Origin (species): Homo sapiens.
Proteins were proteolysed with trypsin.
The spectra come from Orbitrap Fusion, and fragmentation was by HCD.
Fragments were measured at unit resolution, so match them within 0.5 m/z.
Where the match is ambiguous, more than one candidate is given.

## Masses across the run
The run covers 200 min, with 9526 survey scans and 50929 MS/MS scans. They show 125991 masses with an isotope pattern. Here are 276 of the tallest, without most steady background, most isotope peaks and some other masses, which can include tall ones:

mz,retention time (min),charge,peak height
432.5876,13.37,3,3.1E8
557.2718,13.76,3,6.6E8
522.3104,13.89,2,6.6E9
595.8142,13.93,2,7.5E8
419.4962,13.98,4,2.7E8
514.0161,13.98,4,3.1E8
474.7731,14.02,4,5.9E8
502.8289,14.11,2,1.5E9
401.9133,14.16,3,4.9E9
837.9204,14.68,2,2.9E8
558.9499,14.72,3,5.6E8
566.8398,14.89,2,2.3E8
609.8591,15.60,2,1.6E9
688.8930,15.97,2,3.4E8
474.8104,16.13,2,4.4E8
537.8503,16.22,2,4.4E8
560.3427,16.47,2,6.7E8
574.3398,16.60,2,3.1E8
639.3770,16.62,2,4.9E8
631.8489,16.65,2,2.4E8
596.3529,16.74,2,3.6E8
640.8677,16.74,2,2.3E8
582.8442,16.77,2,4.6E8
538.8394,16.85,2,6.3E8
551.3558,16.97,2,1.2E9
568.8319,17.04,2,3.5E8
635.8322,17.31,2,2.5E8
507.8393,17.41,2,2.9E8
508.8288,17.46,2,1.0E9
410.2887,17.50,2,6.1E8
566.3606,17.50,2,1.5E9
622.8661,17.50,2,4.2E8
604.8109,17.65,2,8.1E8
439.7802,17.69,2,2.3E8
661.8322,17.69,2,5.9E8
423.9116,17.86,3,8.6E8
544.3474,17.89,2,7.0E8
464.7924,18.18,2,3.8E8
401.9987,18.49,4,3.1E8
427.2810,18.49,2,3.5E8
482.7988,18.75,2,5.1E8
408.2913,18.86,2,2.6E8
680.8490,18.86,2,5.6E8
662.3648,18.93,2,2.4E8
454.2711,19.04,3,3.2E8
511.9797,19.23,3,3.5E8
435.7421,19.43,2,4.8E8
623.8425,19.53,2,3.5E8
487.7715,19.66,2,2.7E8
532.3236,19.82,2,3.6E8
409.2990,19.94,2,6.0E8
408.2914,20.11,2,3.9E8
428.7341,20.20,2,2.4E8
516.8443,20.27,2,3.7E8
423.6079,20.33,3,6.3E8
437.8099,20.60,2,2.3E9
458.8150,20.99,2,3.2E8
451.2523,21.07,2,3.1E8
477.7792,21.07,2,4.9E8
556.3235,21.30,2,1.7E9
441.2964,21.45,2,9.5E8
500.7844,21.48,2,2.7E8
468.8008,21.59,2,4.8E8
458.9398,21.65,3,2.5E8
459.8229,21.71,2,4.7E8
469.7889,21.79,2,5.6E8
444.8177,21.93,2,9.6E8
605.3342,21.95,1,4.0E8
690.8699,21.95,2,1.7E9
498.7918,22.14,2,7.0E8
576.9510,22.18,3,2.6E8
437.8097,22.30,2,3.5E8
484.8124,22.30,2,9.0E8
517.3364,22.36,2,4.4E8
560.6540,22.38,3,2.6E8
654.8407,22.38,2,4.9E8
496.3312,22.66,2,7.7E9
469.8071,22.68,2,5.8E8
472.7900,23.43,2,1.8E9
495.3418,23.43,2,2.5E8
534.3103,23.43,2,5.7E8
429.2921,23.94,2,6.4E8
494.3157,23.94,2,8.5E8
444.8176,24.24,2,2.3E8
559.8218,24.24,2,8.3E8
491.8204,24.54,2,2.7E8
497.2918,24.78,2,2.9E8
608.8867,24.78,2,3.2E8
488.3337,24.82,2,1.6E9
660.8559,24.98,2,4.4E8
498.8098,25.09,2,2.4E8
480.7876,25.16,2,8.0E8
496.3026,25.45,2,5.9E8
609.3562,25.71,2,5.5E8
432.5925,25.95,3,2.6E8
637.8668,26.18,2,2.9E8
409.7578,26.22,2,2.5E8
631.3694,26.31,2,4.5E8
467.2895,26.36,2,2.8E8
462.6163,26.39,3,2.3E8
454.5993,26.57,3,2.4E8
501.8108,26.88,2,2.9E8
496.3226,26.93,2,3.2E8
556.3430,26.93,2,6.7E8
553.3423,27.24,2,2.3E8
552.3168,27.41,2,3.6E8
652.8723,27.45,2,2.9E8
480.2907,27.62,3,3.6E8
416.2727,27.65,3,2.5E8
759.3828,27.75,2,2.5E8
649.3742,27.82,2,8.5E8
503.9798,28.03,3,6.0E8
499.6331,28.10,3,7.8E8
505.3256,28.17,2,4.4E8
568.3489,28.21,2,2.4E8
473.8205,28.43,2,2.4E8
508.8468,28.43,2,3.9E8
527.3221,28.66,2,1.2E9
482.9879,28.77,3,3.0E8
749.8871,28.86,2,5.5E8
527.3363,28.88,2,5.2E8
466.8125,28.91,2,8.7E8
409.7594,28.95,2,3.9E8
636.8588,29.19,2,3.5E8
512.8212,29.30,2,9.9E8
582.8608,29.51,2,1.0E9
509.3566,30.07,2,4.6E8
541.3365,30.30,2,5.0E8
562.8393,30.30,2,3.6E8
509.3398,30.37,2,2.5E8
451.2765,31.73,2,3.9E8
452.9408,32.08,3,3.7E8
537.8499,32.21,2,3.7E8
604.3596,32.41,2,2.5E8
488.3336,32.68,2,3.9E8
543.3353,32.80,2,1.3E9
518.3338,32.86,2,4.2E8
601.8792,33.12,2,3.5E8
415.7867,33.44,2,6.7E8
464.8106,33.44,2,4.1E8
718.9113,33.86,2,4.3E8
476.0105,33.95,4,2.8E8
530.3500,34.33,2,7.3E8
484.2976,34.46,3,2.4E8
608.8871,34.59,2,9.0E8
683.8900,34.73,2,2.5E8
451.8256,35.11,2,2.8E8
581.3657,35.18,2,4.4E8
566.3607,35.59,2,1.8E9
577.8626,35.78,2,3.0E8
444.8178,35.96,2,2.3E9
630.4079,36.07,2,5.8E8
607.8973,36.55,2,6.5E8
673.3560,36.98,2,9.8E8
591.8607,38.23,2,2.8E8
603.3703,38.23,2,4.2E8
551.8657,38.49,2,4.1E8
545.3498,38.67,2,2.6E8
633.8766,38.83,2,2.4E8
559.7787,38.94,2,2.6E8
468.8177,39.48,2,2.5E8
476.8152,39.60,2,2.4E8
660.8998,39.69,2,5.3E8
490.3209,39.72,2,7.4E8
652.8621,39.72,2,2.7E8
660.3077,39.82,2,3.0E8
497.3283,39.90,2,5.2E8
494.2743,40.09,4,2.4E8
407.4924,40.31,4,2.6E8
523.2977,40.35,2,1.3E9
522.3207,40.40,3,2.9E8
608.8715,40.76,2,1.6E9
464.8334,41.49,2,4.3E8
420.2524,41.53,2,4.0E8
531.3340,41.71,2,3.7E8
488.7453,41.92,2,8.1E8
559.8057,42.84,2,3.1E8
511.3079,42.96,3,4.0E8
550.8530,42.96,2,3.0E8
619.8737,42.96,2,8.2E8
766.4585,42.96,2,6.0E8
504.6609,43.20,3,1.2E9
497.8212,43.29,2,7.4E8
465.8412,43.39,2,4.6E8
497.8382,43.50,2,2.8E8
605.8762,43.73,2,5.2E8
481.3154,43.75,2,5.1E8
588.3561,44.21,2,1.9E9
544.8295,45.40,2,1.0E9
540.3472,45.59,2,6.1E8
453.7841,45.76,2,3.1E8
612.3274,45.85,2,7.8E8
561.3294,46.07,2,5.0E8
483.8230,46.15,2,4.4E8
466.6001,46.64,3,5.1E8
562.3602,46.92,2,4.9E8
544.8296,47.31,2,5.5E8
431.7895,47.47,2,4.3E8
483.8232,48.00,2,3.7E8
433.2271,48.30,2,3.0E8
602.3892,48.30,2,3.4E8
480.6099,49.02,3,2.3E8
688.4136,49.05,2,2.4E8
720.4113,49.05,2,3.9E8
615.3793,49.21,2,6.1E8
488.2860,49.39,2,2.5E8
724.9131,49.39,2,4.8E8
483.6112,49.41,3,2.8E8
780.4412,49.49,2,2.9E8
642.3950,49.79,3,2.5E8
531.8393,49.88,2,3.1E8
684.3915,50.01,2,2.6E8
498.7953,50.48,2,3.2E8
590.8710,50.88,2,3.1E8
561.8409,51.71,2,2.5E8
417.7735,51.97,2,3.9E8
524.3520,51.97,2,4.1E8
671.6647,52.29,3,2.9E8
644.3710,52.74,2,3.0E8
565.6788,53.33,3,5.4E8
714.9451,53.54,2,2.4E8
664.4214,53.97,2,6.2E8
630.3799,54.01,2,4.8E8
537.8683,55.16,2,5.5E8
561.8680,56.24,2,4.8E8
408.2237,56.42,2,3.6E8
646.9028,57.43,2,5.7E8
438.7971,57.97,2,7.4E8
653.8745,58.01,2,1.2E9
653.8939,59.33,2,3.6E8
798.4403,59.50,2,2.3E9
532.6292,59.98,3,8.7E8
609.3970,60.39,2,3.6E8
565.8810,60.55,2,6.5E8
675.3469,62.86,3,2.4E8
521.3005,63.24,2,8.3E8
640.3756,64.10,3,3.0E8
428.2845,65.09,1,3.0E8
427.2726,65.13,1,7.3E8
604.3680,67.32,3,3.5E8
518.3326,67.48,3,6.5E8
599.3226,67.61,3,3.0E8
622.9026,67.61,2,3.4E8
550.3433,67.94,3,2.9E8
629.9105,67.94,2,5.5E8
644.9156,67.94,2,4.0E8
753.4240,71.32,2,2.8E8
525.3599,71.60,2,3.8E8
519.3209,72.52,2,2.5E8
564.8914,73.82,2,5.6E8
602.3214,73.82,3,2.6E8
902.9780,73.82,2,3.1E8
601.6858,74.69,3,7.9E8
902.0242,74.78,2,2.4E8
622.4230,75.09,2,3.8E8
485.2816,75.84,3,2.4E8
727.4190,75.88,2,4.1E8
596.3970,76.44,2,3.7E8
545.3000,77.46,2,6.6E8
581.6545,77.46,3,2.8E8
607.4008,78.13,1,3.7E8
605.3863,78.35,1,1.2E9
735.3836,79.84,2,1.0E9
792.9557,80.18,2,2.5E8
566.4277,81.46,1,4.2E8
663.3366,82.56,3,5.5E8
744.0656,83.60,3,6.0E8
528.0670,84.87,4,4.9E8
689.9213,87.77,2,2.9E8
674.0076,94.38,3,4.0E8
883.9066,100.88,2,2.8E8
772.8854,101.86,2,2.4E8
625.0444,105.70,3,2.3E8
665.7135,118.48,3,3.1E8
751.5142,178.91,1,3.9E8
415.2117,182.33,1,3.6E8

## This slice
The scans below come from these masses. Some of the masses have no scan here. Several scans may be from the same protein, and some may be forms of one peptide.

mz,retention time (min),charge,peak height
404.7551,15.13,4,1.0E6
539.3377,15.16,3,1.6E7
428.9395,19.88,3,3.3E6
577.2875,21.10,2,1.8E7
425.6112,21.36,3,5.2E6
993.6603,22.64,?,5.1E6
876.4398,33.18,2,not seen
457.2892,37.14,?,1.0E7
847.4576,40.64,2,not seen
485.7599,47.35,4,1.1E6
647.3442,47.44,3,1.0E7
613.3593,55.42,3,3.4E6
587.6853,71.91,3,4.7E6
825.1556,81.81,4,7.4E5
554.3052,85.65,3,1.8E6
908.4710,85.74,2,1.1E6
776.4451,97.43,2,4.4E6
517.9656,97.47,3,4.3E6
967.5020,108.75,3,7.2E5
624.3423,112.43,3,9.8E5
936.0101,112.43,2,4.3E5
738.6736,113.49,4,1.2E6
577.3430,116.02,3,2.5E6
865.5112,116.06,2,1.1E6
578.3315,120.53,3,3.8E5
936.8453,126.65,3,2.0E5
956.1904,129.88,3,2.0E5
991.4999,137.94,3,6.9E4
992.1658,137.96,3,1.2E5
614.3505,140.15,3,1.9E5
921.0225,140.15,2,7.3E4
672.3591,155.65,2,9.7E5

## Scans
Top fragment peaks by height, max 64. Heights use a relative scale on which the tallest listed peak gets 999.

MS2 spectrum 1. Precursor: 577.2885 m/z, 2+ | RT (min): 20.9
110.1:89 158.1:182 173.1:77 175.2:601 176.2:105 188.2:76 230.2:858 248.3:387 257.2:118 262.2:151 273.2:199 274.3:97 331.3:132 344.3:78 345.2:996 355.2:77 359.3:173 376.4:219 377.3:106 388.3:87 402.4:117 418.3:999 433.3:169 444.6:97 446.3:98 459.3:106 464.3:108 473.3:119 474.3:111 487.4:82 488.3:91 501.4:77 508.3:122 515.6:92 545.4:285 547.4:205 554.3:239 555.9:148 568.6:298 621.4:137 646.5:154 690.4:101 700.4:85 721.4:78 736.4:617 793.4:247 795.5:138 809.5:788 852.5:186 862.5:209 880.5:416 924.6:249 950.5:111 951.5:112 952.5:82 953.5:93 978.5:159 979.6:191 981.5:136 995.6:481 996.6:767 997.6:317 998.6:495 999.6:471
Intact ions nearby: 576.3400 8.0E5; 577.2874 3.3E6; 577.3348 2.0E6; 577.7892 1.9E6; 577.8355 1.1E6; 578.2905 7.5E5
Sequences that fit:
1. (tmt)-M(ox)SESELGR	95%
From: MICOS complex subunit MIC10 (MICOS10, Q5TGZ0)
Peak labels: 158.1 -> y1-NH3, 175.2 -> y1, 345.2 -> y3, 446.3 -> b2-H2O, 464.3 -> b2, 568.6 -> precursor-H2O^2, 690.4 -> y6, 809.5 -> b5, 979.6 -> b7

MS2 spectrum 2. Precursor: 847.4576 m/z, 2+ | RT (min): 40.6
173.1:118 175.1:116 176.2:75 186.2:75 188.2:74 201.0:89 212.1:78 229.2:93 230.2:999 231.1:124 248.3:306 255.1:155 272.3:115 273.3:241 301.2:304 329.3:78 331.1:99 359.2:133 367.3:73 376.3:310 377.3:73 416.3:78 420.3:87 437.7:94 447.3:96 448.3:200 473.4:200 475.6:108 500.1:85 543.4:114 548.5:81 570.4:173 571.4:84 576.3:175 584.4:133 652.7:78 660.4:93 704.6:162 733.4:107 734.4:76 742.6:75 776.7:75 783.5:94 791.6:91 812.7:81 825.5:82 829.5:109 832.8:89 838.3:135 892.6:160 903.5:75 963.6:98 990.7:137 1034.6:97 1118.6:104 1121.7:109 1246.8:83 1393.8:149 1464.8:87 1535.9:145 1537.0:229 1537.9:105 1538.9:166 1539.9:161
Sequences that fit:
1. (tmt)-AFQQSTAASLTSPR	99%
From: Tectonic-3 (TCTN3, Q6NUS6)
Peak labels: 175.1 -> y1, 255.1 -> y2-NH3, 272.3 -> y2, 273.3 -> a1, 301.2 -> b1, 359.2 -> y3, 420.3 -> a2, 448.3 -> b2, 548.5 -> a3, 576.3 -> b3, 660.4 -> y6, 704.6 -> b4, 791.6 -> b5, 838.3 -> precursor-H2O^2, 892.6 -> b6, 903.5 -> y9, 963.6 -> b7, 990.7 -> y10, 1034.6 -> b8, 1118.6 -> y11, 1121.7 -> b9, 1246.8 -> y12, 1393.8 -> y13

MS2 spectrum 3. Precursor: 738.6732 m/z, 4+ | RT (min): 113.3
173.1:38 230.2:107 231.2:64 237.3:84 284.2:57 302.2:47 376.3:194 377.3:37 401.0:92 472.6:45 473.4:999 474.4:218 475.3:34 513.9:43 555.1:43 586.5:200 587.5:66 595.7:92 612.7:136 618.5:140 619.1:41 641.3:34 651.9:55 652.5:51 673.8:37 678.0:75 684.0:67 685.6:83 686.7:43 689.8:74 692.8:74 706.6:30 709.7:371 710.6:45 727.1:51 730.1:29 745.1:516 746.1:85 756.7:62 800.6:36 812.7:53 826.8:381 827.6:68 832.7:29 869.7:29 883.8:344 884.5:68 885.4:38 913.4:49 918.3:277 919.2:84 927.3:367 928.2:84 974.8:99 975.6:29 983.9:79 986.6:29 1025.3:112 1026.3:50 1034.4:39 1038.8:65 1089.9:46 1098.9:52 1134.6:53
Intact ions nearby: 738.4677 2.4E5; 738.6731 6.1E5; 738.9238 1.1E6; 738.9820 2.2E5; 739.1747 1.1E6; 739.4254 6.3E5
Sequences that fit:
1. (tmt)-NVK(tmt)PEYLDAYNSLTEAVLPK(tmt)	99%
From: Protein NipSnap homolog 1 (NIPSNAP1, Q9BPW8)
Peak labels: 237.3 -> y2^2, 376.3 -> y1, 377.3 -> y1 13C, 401.0 -> b3^2, 473.4 -> y2, 474.4 -> y2 13C, 586.5 -> y3, 587.5 -> y3 13C, 595.7 -> b6^2, 685.6 -> y4, 686.7 -> y4 13C, 709.7 -> b8^2, 745.1 -> b9^2, 756.7 -> y5, 800.6 -> b3, 826.8 -> b10^2, 883.8 -> b11^2, 918.3 -> b12-H2O^2, 927.3 -> b12^2, 974.8 -> b13-H2O^2, 983.9 -> b13^2, 986.6 -> y7, 1025.3 -> b14-H2O^2, 1034.4 -> b14^2, 1098.9 -> b15^2

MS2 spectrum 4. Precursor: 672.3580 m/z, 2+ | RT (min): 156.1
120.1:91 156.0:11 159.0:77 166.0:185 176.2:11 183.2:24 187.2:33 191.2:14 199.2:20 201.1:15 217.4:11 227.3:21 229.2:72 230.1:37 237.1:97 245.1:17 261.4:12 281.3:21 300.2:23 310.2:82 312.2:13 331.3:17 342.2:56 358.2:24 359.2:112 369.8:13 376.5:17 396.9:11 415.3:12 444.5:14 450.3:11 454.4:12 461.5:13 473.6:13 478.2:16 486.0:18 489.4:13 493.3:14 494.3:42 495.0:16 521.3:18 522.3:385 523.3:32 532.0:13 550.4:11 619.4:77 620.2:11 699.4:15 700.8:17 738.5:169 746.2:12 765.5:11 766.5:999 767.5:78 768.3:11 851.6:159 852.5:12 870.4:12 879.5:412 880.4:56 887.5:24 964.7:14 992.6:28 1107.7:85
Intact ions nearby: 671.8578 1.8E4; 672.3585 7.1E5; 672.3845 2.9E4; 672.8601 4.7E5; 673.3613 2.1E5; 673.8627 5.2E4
Sequences that fit:
1. (tmt)-EYPFILDAF	99%
From: Exosome RNA helicase MTR4 (MTREX, P42285)
Peak labels: 120.1 -> F immonium, 166.0 -> y1, 237.1 -> y2, 359.2 -> b1, 494.3 -> a2, 522.3 -> b2, 523.3 -> b2 13C, 619.4 -> b3, 738.5 -> a4, 766.5 -> b4, 767.5 -> b4 13C, 851.6 -> a5, 879.5 -> b5, 880.4 -> b5 13C, 992.6 -> b6, 1107.7 -> b7

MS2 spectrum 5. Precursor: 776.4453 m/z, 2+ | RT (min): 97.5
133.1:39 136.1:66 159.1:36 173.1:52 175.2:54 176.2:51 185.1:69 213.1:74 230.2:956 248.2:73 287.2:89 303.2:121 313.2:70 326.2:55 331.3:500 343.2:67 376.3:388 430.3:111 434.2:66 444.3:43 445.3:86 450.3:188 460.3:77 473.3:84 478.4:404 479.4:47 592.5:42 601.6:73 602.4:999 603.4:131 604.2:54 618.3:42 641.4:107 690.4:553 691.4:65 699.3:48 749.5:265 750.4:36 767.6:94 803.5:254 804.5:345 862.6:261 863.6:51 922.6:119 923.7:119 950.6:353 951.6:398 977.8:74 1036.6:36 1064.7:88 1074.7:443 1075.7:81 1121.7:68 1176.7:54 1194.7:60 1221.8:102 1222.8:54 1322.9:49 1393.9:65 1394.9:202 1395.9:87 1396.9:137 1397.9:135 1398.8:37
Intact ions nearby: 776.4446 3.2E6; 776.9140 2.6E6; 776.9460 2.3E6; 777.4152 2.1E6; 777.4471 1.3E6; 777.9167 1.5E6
Sequences that fit:
1. (tmt)-TFPDLFPEK(tmt)	99%
From: Large ribosomal subunit protein uL23m (MRPL23, Q16540)
Peak labels: 303.2 -> a1, 331.3 -> b1, 376.3 -> y1, 450.3 -> a2, 460.3 -> b2-H2O, 478.4 -> b2, 479.4 -> b2 13C, 602.4 -> y3, 603.4 -> y3 13C, 690.4 -> b4, 691.4 -> b4 13C, 749.5 -> y4, 750.4 -> y4 13C, 767.6 -> precursor-H2O^2, 803.5 -> b5, 862.6 -> y5, 863.6 -> y5 13C, 922.6 -> a6, 950.6 -> b6, 1074.7 -> y7, 1075.7 -> y7 13C, 1176.7 -> b8, 1221.8 -> y8, 1222.8 -> y8 13C

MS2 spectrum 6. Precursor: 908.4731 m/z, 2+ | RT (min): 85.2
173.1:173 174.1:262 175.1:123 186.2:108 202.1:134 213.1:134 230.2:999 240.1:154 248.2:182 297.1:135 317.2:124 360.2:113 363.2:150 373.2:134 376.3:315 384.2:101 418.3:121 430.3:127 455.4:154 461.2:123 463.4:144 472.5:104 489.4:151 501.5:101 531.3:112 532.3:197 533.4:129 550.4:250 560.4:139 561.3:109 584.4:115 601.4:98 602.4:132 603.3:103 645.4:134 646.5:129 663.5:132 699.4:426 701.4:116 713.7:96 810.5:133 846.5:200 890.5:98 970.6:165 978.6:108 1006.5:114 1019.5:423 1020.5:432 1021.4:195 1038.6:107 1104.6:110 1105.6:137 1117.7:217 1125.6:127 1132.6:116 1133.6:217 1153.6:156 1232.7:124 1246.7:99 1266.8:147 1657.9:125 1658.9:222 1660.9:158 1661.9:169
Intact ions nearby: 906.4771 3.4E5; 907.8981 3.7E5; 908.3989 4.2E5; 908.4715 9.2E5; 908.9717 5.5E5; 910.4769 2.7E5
Sequences that fit:
1. (tmt)-PQEDFC(cam)FLSSK(tmt)	99%
From: Zinc finger CCCH-type antiviral protein 1 (ZC3HAV1, Q7Z2W4)
Peak labels: 376.3 -> y1, 455.4 -> b2, 463.4 -> y2, 532.3 -> y3-H2O, 550.4 -> y3, 584.4 -> b3, 645.4 -> y4-H2O, 663.5 -> y4, 699.4 -> b4, 810.5 -> y5, 846.5 -> b5, 970.6 -> y6, 1006.5 -> b6, 1117.7 -> y7, 1125.6 -> a7, 1153.6 -> b7, 1232.7 -> y8, 1266.8 -> b8

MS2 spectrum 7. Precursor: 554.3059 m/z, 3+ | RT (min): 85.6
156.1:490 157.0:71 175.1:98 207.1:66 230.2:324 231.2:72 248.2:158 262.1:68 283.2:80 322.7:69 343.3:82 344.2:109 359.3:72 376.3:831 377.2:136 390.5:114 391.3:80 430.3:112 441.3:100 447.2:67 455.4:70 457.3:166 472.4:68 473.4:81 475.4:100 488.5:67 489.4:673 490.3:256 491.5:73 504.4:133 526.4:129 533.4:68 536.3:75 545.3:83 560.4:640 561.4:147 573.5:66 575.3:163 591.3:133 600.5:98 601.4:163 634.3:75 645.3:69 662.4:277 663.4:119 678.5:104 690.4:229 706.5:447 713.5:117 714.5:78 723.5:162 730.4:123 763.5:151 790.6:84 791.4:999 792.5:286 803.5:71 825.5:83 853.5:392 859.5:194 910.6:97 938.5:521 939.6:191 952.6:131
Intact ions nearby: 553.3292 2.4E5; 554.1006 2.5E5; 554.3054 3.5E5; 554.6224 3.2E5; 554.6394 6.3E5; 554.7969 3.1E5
Sequences that fit:
1. (tmt)-EMTAEFYALK(tmt)	99%
From: Transformation/transcription domain-associated protein (TRRAP, Q9Y4A5)
Peak labels: 359.3 -> b1, 376.3 -> y1, 377.2 -> y1 13C, 489.4 -> y2, 560.4 -> y3, 561.4 -> y3 13C, 591.3 -> b3, 662.4 -> b4, 663.4 -> b4 13C, 706.5 -> y4-NH3, 723.5 -> y4, 791.4 -> b5, 792.5 -> b5 13C, 938.5 -> b6, 939.6 -> b6 13C

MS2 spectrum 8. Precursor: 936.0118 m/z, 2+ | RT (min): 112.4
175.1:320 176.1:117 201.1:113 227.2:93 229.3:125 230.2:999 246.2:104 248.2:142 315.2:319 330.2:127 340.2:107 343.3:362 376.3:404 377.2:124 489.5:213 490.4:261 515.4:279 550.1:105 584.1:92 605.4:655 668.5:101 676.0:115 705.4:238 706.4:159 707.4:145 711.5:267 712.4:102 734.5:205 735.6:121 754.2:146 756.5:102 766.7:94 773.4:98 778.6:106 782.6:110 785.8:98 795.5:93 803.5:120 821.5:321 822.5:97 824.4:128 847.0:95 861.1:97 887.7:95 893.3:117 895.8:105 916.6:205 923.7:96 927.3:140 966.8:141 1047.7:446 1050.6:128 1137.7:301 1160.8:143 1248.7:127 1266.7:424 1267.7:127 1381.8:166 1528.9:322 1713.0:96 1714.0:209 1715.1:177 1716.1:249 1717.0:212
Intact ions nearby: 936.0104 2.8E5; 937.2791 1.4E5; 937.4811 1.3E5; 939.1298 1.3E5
Sequences that fit:
1. (tmt)-LFDESILIGSGYTAR	99%
From: Transformation/transcription domain-associated protein (TRRAP, Q9Y4A5)
Peak labels: 175.1 -> y1, 229.3 -> y2-NH3, 246.2 -> y2, 315.2 -> a1, 330.2 -> y3-NH3, 343.3 -> b1, 490.4 -> b2, 605.4 -> b3, 711.5 -> y7, 712.4 -> y7 13C, 734.5 -> b4, 735.6 -> b4 13C, 803.5 -> b5-H2O, 821.5 -> b5, 822.5 -> b5 13C, 824.4 -> y8, 916.6 -> b6-H2O, 927.3 -> precursor-H2O^2, 1047.7 -> b7, 1050.6 -> y10, 1137.7 -> y11, 1160.8 -> b8, 1248.7 -> y12-H2O, 1266.7 -> y12, 1267.7 -> y12 13C, 1381.8 -> y13, 1528.9 -> y14

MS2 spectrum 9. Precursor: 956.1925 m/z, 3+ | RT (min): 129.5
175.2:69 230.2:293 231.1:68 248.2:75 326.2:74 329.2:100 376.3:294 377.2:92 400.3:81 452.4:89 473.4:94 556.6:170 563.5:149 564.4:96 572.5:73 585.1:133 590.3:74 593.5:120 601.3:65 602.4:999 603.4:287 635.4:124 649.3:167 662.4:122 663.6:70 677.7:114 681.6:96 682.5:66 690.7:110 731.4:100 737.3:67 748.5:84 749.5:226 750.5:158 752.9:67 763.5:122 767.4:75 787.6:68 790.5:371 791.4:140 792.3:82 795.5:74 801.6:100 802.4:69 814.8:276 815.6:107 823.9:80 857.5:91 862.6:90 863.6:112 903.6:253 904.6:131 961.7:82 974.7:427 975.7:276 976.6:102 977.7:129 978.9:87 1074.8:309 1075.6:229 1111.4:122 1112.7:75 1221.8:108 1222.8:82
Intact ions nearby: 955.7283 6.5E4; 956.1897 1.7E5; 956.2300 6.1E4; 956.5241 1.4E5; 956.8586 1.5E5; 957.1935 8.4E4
Relative to scan 5, the neutral mass is about 1314.68 Da heavier. The peaks in common include that scan's y1, y3, y4, y5, y7 and y8.
Sequences that fit:
1. (tmt)-VAYVQLAHGQTFTFPDLFPEK(tmt)	99%
From: Large ribosomal subunit protein uL23m (MRPL23, Q16540)
Peak labels: 329.2 -> b1, 376.3 -> y1, 377.2 -> y1 13C, 400.3 -> b2, 556.6 -> b8^2, 563.5 -> b3, 585.1 -> b9^2, 602.4 -> y3, 603.4 -> y3 13C, 649.3 -> b10^2, 662.4 -> b4, 749.5 -> y4, 790.5 -> b5, 791.4 -> b5 13C, 814.8 -> b13-H2O^2, 823.9 -> b13^2, 862.6 -> y5, 903.6 -> b6, 904.6 -> b6 13C, 974.7 -> b7, 975.7 -> b7 13C, 977.7 -> y6, 978.9 -> y6 13C, 1074.8 -> y7, 1075.6 -> y7 13C, 1221.8 -> y8, 1222.8 -> y8 13C

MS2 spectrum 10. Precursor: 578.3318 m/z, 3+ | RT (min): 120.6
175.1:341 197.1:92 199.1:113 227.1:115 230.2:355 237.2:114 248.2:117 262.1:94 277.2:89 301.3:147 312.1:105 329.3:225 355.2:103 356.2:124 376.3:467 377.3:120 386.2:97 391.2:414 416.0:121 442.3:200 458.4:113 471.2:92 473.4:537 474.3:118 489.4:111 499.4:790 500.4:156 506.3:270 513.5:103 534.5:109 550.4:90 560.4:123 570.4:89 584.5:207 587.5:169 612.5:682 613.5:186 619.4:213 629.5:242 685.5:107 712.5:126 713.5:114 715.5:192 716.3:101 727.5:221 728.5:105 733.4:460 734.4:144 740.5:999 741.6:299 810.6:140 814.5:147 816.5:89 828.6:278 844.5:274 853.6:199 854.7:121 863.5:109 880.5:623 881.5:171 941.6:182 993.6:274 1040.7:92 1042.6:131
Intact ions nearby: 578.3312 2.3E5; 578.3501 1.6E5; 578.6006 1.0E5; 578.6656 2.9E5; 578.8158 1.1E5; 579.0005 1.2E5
Sequences that fit:
1. (tmt)-VIGLQIFNIDTDR	99%
From: Cell division cycle-associated protein 2 (CDCA2, Q69YH5)
Peak labels: 175.1 -> y1, 301.3 -> a1, 329.3 -> b1, 391.2 -> y3, 442.3 -> b2, 499.4 -> b3, 500.4 -> b3 13C, 506.3 -> y4, 584.5 -> a4, 612.5 -> b4, 613.5 -> b4 13C, 619.4 -> y5, 712.5 -> a5, 733.4 -> y6, 734.4 -> y6 13C, 740.5 -> b5, 741.6 -> b5 13C, 853.6 -> b6, 854.7 -> b6 13C, 863.5 -> y7-NH3, 880.5 -> y7, 881.5 -> y7 13C, 993.6 -> y8

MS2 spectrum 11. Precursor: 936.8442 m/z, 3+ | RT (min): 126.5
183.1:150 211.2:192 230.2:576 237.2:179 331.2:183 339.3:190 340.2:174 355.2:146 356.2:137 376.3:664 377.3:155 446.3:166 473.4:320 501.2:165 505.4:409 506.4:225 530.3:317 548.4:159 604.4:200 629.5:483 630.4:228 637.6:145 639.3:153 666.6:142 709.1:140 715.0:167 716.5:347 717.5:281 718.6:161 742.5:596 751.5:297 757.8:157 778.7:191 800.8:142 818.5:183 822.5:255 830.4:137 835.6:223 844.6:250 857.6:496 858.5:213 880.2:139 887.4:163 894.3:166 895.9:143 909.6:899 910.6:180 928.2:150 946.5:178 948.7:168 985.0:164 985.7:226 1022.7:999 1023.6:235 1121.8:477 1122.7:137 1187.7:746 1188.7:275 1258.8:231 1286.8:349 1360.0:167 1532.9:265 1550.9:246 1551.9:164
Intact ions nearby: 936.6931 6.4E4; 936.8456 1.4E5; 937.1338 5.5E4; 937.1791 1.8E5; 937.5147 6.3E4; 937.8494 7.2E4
Sequences that fit:
1. (tmt)-TQAVLDQSDVYTHVLSAFVEK(tmt)	99%
From: Regulator of MON1-CCZ1 complex (RMC1, Q96DM3)
Peak labels: 230.2 -> b2^2, 331.2 -> b1, 376.3 -> y1, 377.3 -> y1 13C, 505.4 -> y2, 530.3 -> b3, 604.4 -> y3, 629.5 -> b4, 630.4 -> b4 13C, 716.5 -> b11-H2O^2, 742.5 -> b5, 751.5 -> y4, 822.5 -> y5, 835.6 -> b13-H2O^2, 844.6 -> b13^2, 857.6 -> b6, 858.5 -> b6 13C, 894.3 -> b14^2, 909.6 -> y6, 910.6 -> y6 13C, 985.0 -> b16-H2O^2, 1022.7 -> y7, 1023.6 -> y7 13C, 1121.8 -> y8, 1122.7 -> y8 13C, 1187.7 -> b9, 1188.7 -> b9 13C, 1258.8 -> y9, 1286.8 -> b10, 1360.0 -> y10, 1550.9 -> b12, 1551.9 -> b12 13C

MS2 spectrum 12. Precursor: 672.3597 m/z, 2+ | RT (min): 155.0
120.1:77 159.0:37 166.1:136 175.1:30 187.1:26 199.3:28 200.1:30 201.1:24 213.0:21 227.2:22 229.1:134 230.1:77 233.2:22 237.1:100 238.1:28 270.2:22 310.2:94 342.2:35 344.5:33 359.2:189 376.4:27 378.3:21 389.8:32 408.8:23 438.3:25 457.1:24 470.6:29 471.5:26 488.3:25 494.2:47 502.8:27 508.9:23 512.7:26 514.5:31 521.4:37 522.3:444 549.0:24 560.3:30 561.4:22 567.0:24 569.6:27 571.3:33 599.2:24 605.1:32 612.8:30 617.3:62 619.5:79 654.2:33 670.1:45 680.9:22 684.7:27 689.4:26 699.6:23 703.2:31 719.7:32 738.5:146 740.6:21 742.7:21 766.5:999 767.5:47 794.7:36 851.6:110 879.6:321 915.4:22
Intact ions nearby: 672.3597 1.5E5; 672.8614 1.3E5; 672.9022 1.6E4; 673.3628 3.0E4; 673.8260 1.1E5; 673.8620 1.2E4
Same precursor as scan 4. The peaks in common include that scan's b1, b2, b3, b4, b5, y1 and y2.
Sequences that fit:
1. (tmt)-EYPFILDAF	99%
From: Exosome RNA helicase MTR4 (MTREX, P42285)
Peak labels: 120.1 -> F immonium, 166.1 -> y1, 237.1 -> y2, 359.2 -> b1, 522.3 -> b2, 560.3 -> y5-H2O, 619.5 -> b3, 738.5 -> a4, 766.5 -> b4, 767.5 -> b4 13C, 851.6 -> a5, 879.6 -> b5

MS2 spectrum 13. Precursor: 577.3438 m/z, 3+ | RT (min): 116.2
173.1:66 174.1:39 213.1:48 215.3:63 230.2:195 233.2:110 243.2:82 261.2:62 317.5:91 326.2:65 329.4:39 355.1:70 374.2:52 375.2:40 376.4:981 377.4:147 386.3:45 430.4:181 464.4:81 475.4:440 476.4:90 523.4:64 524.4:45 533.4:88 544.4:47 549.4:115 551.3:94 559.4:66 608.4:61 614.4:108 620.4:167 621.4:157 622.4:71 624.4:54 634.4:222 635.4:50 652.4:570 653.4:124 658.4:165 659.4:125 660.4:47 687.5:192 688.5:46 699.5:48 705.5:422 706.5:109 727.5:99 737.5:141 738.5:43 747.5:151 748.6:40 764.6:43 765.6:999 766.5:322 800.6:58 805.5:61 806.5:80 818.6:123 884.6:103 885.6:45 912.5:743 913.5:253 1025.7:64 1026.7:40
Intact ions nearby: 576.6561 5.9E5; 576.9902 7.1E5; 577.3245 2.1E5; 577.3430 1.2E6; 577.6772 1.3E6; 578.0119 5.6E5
Sequences that fit:
1. (tmt)-SFSTLFLETVK(tmt)	99%
From: Centromere protein C (CENPC, Q03188)
Peak labels: 376.4 -> y1, 377.4 -> y1 13C, 464.4 -> b2, 475.4 -> y2, 476.4 -> y2 13C, 523.4 -> a3, 533.4 -> b3-H2O, 551.3 -> b3, 559.4 -> y3-NH3, 624.4 -> a4, 652.4 -> b4, 653.4 -> b4 13C, 687.5 -> y4-H2O, 705.5 -> y4, 706.5 -> y4 13C, 747.5 -> b5-H2O, 748.6 -> b5-H2O 13C, 765.6 -> b5, 766.5 -> b5 13C, 800.6 -> y5-H2O, 818.6 -> y5, 912.5 -> b6, 913.5 -> b6 13C, 1025.7 -> b7, 1026.7 -> b7 13C

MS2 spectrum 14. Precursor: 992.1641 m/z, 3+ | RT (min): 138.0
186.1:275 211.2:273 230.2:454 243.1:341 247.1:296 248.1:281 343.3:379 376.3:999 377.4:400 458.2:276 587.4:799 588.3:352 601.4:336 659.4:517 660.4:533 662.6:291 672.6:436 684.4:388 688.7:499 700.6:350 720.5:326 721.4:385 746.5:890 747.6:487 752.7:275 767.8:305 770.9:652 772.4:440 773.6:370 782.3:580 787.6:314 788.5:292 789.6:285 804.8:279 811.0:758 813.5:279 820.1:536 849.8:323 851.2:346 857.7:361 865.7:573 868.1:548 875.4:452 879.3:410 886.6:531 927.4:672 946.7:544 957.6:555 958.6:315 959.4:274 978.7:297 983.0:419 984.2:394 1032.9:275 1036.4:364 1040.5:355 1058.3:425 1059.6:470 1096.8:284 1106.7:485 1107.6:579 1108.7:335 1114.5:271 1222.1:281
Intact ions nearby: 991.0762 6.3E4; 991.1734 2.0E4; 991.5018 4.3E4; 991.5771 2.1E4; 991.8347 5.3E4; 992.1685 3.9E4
Sequences that fit:
1. (tmt)-DLEPSDATYTALFNVC(cam)AESPWK(tmt) selected as M+2	95%
2. (tmt)-DLEPSDATYTALFN(deam)VC(cam)AESPWK(tmt) selected as M+1	5%
From: Pentatricopeptide repeat-containing protein 1, mitochondrial (PTCD1, O75127)
Peak labels (first sequence): 376.3 -> y1, 458.2 -> b2, 587.4 -> b3, 588.3 -> b3 13C, 659.4 -> y3, 684.4 -> b4, 746.5 -> y4, 747.6 -> y4 13C, 875.4 -> y5, 886.6 -> b6, 946.7 -> y6, 957.6 -> b7, 958.6 -> b7 13C, 1106.7 -> y7

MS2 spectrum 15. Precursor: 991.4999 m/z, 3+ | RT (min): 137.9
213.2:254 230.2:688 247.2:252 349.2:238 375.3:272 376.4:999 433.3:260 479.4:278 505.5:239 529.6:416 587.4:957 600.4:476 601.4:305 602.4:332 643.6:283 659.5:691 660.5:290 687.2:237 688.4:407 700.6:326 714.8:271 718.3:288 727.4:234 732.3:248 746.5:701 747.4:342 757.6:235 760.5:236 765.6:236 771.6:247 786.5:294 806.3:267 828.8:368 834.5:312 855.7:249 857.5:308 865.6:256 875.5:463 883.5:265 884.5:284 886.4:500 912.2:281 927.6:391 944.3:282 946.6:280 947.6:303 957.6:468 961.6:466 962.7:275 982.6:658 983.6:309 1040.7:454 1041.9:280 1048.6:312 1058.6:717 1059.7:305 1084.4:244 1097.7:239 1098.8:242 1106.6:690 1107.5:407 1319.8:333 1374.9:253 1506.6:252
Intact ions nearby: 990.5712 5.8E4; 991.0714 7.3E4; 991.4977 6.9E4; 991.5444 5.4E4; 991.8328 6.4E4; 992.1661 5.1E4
Sequences that fit:
1. (tmt)-DLEPSDATYTALFNVC(cam)AESPWK(tmt)	99%
From: Pentatricopeptide repeat-containing protein 1, mitochondrial (PTCD1, O75127)
Peak labels: 376.4 -> y1, 479.4 -> b7^2, 587.4 -> b3, 659.5 -> y3, 660.5 -> y3 13C, 688.4 -> b11-H2O^2, 746.5 -> y4, 747.4 -> y4 13C, 875.5 -> y5, 884.5 -> b14^2, 886.4 -> b6, 946.6 -> y6, 957.6 -> b7, 1040.7 -> b17-H2O^2, 1058.6 -> b8, 1059.7 -> b8 13C, 1106.6 -> y7, 1107.5 -> y7 13C, 1319.8 -> y9

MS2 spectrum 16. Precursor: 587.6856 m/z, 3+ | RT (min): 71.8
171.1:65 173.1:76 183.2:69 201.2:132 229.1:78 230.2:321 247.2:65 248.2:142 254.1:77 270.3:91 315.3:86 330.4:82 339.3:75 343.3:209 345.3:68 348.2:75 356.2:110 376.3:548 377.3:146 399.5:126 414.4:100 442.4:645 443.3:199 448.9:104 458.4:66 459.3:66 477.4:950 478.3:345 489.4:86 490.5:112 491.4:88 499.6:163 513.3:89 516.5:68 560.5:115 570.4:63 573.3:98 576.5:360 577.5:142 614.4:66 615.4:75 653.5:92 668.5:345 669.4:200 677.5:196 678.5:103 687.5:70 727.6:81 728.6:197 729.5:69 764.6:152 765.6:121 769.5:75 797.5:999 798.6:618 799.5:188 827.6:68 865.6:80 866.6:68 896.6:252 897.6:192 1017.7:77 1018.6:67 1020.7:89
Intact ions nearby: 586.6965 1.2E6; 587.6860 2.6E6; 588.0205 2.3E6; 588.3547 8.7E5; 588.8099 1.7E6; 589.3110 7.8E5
Sequences that fit:
1. (tmt)-LVPEEVTSTVTK(tmt)	99%
From: Centromere protein C (CENPC, Q03188)
Peak labels: 315.3 -> a1, 339.3 -> y4^2, 343.3 -> b1, 376.3 -> y1, 377.3 -> y1 13C, 399.5 -> b5^2, 414.4 -> a2, 442.4 -> b2, 443.3 -> b2 13C, 448.9 -> b6^2, 477.4 -> y2, 478.3 -> y2 13C, 490.5 -> b7-H2O^2, 499.6 -> b7^2, 576.5 -> y3, 577.5 -> y3 13C, 668.5 -> b4, 677.5 -> y4, 678.5 -> y4 13C, 764.6 -> y5, 769.5 -> a5, 797.5 -> b5, 798.6 -> b5 13C, 865.6 -> y6, 896.6 -> b6

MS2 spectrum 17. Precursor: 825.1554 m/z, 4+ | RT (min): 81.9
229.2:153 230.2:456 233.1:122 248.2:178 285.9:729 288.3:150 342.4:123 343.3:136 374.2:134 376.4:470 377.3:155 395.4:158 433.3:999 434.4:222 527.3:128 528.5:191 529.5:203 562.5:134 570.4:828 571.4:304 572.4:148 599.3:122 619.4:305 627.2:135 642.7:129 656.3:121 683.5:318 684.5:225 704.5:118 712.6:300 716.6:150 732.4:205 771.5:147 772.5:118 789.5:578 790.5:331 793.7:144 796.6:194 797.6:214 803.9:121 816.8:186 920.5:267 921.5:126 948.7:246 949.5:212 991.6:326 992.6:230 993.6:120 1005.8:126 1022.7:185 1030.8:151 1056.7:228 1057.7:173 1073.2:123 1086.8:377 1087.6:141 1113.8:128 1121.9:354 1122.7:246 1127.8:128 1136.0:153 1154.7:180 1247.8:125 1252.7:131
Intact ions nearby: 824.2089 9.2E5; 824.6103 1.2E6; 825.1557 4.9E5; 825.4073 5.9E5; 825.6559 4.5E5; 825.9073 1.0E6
Sequences that fit:
1. (tmt)-GSGMGLGMAYSNC(cam)QHDFQAPYLLHGK(tmt)	99%
From: MICOS complex subunit MIC10 (MICOS10, Q5TGZ0)
Peak labels: 285.9 -> y3^2, 342.4 -> y4^2, 374.2 -> b2, 376.4 -> y1, 377.3 -> y1 13C, 433.3 -> y2, 434.4 -> y2 13C, 562.5 -> b4, 570.4 -> y3, 571.4 -> y3 13C, 619.4 -> b5, 683.5 -> y4, 704.5 -> a6, 732.4 -> b6, 771.5 -> b7-H2O, 789.5 -> b7, 790.5 -> b7 13C, 796.6 -> y5, 920.5 -> b8, 921.5 -> b8 13C, 948.7 -> b16^2, 991.6 -> b9, 992.6 -> b9 13C, 1056.7 -> y7, 1057.7 -> y7 13C, 1121.9 -> b19^2, 1127.8 -> y8

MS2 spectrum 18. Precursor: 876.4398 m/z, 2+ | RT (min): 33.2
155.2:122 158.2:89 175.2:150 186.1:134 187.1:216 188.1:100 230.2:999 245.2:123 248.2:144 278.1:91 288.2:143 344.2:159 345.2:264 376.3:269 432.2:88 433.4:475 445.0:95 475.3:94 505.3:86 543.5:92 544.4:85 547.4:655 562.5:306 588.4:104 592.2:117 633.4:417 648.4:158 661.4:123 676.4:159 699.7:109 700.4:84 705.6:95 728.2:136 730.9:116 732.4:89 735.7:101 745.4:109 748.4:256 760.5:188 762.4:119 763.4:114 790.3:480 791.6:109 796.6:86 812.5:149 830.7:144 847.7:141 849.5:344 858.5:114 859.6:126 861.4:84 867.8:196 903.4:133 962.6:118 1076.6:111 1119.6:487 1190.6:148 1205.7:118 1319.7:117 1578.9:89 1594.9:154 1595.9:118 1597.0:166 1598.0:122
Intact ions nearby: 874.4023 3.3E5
Sequences that fit:
1. (tmt)-DSDENLTDAEGK(tmt)	99%
From: Cell division cycle-associated protein 2 (CDCA2, Q69YH5)
Peak labels: 345.2 -> b1, 376.3 -> y1, 432.2 -> b2, 433.4 -> y2, 547.4 -> b3, 562.5 -> y3, 633.4 -> y4, 648.4 -> a4, 676.4 -> b4, 748.4 -> y5, 762.4 -> a5, 790.3 -> b5, 849.5 -> y6, 867.8 -> precursor-H2O^2, 903.4 -> b6, 962.6 -> y7, 1076.6 -> y8, 1119.6 -> b8, 1190.6 -> b9, 1205.7 -> y9, 1319.7 -> b10

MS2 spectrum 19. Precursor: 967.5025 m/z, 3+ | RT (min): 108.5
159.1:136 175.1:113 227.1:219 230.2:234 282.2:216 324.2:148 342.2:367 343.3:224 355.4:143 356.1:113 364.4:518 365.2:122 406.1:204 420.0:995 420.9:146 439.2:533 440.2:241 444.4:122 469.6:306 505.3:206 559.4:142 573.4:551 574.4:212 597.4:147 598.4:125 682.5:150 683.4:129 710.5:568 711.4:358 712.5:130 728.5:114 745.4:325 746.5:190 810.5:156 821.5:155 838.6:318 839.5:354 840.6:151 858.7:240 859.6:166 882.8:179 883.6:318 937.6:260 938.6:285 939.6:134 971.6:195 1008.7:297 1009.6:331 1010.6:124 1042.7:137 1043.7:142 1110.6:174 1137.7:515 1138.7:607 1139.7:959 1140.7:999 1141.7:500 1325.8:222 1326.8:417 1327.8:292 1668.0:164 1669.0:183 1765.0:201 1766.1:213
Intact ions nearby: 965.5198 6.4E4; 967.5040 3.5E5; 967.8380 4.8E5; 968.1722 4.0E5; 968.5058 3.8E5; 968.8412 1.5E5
Sequences that fit:
1. (tmt)-LTEHQVAEPPEDWPALIWQQQR	99%
From: Enhancer of mRNA-decapping protein 4 (EDC4, Q6P2E9)
Peak labels: 159.1 -> W immonium, 175.1 -> y1, 356.1 -> b4^2, 420.0 -> b5^2, 444.4 -> b2, 469.6 -> b6^2, 559.4 -> y4, 573.4 -> b3, 574.4 -> b3 13C, 682.5 -> a4, 710.5 -> b4, 728.5 -> y5-NH3, 745.4 -> y5, 746.5 -> y5 13C, 810.5 -> a5, 821.5 -> b5-NH3, 838.6 -> b5, 858.7 -> y6, 859.6 -> y6 13C, 882.8 -> y14^2, 937.6 -> b6, 971.6 -> y7, 1008.7 -> b7, 1042.7 -> y8, 1137.7 -> b8, 1139.7 -> y9, 1325.8 -> y10

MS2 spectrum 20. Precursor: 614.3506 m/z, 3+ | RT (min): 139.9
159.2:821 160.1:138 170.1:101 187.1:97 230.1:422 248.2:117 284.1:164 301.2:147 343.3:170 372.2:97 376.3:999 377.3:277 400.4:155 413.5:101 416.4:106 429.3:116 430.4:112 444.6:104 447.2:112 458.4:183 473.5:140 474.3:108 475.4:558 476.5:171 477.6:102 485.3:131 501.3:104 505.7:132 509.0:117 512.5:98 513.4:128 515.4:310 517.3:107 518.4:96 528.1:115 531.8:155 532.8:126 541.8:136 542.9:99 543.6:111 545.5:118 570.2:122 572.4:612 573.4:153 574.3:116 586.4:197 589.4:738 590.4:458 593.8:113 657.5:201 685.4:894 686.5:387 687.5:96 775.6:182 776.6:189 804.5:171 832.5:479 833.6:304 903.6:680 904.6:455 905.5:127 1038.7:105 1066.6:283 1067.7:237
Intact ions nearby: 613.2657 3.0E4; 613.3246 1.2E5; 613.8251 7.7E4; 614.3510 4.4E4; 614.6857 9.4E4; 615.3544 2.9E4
Sequences that fit:
1. (tmt)-LDNLFAYWNVK(tmt)	99%
From: Intermembrane lipid transfer protein VPS13A (VPS13A, Q96RL7)
Peak labels: 159.2 -> W immonium, 343.3 -> b1, 376.3 -> y1, 377.3 -> y1 13C, 458.4 -> b2, 475.4 -> y2, 476.5 -> y2 13C, 572.4 -> b3, 573.4 -> b3 13C, 589.4 -> y3, 657.5 -> a4, 685.4 -> b4, 686.5 -> b4 13C, 775.6 -> y4, 832.5 -> b5, 833.6 -> b5 13C, 903.6 -> b6, 904.6 -> b6 13C, 1066.6 -> b7, 1067.7 -> b7 13C

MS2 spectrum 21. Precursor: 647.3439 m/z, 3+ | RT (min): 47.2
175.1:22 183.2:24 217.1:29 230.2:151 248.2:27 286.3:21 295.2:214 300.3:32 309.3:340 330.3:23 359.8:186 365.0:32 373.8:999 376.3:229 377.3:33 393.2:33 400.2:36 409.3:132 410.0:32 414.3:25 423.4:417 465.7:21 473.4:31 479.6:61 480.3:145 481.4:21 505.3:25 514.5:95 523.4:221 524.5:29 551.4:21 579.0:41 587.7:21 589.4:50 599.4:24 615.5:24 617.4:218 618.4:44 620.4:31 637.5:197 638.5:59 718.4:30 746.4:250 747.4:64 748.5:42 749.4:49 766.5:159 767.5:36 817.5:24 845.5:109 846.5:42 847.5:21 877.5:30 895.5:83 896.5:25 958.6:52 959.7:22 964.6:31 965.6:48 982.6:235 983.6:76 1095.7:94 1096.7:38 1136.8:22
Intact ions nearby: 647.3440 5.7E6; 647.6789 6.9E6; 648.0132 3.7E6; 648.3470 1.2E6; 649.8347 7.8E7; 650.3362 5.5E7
Sequences that fit:
1. (tmt)-YSHEVLSEENFK(tmt)	99%
From: Zinc finger CCCH-type antiviral protein 1 (ZC3HAV1, Q7Z2W4)
Peak labels: 309.3 -> b3^2, 373.8 -> b4^2, 376.3 -> y1, 377.3 -> y1 13C, 393.2 -> b1, 423.4 -> b5^2, 480.3 -> b2, 481.4 -> b2 13C, 514.5 -> b7-H2O^2, 523.4 -> y2, 524.5 -> y2 13C, 599.4 -> b3-H2O, 617.4 -> b3, 618.4 -> b3 13C, 620.4 -> y3-NH3, 637.5 -> y3, 638.5 -> y3 13C, 718.4 -> a4, 746.4 -> b4, 747.4 -> b4 13C, 749.4 -> y4-NH3, 766.5 -> y4, 767.5 -> y4 13C, 817.5 -> a5, 845.5 -> b5, 846.5 -> b5 13C, 877.5 -> y5-H2O, 895.5 -> y5, 896.5 -> y5 13C, 958.6 -> b6, 959.7 -> b6 13C, 964.6 -> y6-H2O, 965.6 -> y6-NH3, 982.6 -> y6, 983.6 -> y6 13C, 1095.7 -> y7, 1096.7 -> y7 13C

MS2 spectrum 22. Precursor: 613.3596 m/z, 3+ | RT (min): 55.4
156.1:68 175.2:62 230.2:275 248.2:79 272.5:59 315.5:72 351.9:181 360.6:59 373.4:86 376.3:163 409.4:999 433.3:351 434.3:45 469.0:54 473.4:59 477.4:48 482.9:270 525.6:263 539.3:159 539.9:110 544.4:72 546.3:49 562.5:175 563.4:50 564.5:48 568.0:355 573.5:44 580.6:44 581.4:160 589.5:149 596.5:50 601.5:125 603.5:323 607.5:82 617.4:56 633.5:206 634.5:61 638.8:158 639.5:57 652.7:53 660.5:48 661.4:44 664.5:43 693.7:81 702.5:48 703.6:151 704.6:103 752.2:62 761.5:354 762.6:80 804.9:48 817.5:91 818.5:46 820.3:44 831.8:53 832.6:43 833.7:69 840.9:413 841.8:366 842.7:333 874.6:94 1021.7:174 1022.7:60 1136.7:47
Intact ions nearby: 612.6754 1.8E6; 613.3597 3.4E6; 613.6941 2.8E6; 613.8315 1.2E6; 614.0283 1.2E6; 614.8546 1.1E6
Sequences that fit:
1. (tmt)-K(tmt)DDFLGAAEGK(tmt)	99%
From: Cell division cycle-associated protein 2 (CDCA2, Q69YH5)
Peak labels: 351.9 -> b2^2, 376.3 -> y1, 409.4 -> b3^2, 433.3 -> y2, 434.3 -> y2 13C, 482.9 -> b4^2, 539.3 -> b5^2, 544.4 -> y3-H2O, 562.5 -> y3, 563.4 -> y3 13C, 568.0 -> b6^2, 603.5 -> b7^2, 607.5 -> precursor-H2O^3, 617.4 -> y10-H2O^2, 633.5 -> y4, 634.5 -> y4 13C, 638.8 -> b8^2, 702.5 -> b2, 703.6 -> b9^2, 761.5 -> y6, 762.6 -> y6 13C, 817.5 -> b3, 818.5 -> b3 13C, 874.6 -> y7, 1021.7 -> y8, 1022.7 -> y8 13C, 1136.7 -> y9

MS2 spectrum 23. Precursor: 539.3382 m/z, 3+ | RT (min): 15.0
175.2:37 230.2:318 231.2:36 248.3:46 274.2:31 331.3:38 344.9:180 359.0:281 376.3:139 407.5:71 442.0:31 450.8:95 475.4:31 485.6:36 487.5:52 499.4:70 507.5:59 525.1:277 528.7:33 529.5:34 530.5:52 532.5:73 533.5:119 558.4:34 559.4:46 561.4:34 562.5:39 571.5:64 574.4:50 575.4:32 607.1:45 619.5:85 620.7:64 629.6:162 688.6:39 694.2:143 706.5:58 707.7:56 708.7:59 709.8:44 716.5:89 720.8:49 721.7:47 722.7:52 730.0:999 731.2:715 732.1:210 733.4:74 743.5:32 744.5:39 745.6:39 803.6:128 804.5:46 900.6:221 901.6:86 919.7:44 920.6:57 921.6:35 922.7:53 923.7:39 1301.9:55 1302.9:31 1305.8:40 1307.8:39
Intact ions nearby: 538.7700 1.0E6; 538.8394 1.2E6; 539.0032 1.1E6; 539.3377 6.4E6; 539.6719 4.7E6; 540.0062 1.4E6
Sequences that fit:
1. (tmt)-EK(tmt)PPSSGVK(tmt)	99%
From: Elongin-A (ELOA, Q14241)
Peak labels: 331.3 -> a1, 344.9 -> y5-H2O^2, 359.0 -> b2^2, 376.3 -> y1, 407.5 -> b3^2, 450.8 -> y7^2, 475.4 -> y2, 499.4 -> b5^2, 532.5 -> y3, 533.5 -> precursor-H2O^3, 571.5 -> b7^2, 619.5 -> y4, 629.6 -> y8^2, 706.5 -> y5, 716.5 -> b2, 803.6 -> y6, 804.5 -> y6 13C, 900.6 -> y7, 901.6 -> y7 13C

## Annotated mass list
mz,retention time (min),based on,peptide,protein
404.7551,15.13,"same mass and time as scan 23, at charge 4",(tmt)-EK(tmt)PPSSGVK(tmt),ELOA
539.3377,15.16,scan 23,(tmt)-EK(tmt)PPSSGVK(tmt),ELOA
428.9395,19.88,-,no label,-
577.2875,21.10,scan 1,(tmt)-M(ox)SESELGR,MICOS10
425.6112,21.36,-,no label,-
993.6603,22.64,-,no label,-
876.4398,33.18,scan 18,(tmt)-DSDENLTDAEGK(tmt),CDCA2
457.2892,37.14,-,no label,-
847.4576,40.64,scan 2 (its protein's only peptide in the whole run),(tmt)-AFQQSTAASLTSPR,TCTN3 (rests on one peptide)
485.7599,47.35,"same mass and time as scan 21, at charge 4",(tmt)-YSHEVLSEENFK(tmt),ZC3HAV1
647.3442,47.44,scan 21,(tmt)-YSHEVLSEENFK(tmt),ZC3HAV1
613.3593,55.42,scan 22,(tmt)-K(tmt)DDFLGAAEGK(tmt),CDCA2
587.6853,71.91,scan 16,(tmt)-LVPEEVTSTVTK(tmt),CENPC
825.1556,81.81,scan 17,(tmt)-GSGMGLGMAYSNC(cam)QHDFQAPYLLHGK(tmt),MICOS10
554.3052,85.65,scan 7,(tmt)-EMTAEFYALK(tmt),TRRAP
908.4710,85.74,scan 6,(tmt)-PQEDFC(cam)FLSSK(tmt),ZC3HAV1
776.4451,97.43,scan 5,(tmt)-TFPDLFPEK(tmt),MRPL23
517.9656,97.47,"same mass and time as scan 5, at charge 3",(tmt)-TFPDLFPEK(tmt),MRPL23
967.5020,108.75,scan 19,(tmt)-LTEHQVAEPPEDWPALIWQQQR,EDC4
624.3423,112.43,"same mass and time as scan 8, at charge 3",(tmt)-LFDESILIGSGYTAR,TRRAP
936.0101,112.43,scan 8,(tmt)-LFDESILIGSGYTAR,TRRAP
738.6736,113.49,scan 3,(tmt)-NVK(tmt)PEYLDAYNSLTEAVLPK(tmt),NIPSNAP1
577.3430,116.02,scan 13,(tmt)-SFSTLFLETVK(tmt),CENPC
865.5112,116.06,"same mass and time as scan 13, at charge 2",(tmt)-SFSTLFLETVK(tmt),CENPC
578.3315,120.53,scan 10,(tmt)-VIGLQIFNIDTDR,CDCA2
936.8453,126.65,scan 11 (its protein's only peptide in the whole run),(tmt)-TQAVLDQSDVYTHVLSAFVEK(tmt),RMC1 (rests on one peptide)
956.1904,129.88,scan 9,(tmt)-VAYVQLAHGQTFTFPDLFPEK(tmt),MRPL23
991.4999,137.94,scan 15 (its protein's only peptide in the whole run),(tmt)-DLEPSDATYTALFNVC(cam)AESPWK(tmt),PTCD1 (rests on one peptide)
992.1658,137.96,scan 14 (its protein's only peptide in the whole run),(tmt)-DLEPSDATYTALFNVC(cam)AESPWK(tmt) selected as M+2,PTCD1 (rests on one peptide)
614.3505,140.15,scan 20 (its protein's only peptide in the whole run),(tmt)-LDNLFAYWNVK(tmt),VPS13A (rests on one peptide)
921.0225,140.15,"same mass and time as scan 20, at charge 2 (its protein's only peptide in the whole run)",(tmt)-LDNLFAYWNVK(tmt),VPS13A (rests on one peptide)
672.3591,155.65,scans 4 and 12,(tmt)-EYPFILDAF,MTREX

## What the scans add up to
- Scans 1 and 17: 2 peptides of MICOS complex subunit MIC10 (MICOS10, Q5TGZ0). These scans cover residues 1-8 and 46-71 of its 78 residues.
- Scans 5 and 9: 2 peptides of Large ribosomal subunit protein uL23m (MRPL23, Q16540). These scans cover residues 94-114 of its 153 residues.
- Scans 6 and 21: 2 peptides of Zinc finger CCCH-type antiviral protein 1 (ZC3HAV1, Q7Z2W4). These scans cover residues 108-119 and 716-726 of its 902 residues.
- Scans 7 and 8: 2 peptides of Transformation/transcription domain-associated protein (TRRAP, Q9Y4A5). These scans cover residues 354-368 and 3116-3125 of its 3859 residues.
- Scans 10, 18 and 22: 3 peptides of Cell division cycle-associated protein 2 (CDCA2, Q69YH5). These scans cover residues 209-233 and 766-776 of its 1023 residues.
- Scans 13 and 16: 2 peptides of Centromere protein C (CENPC, Q03188). These scans cover residues 261-271 and 508-519 of its 943 residues.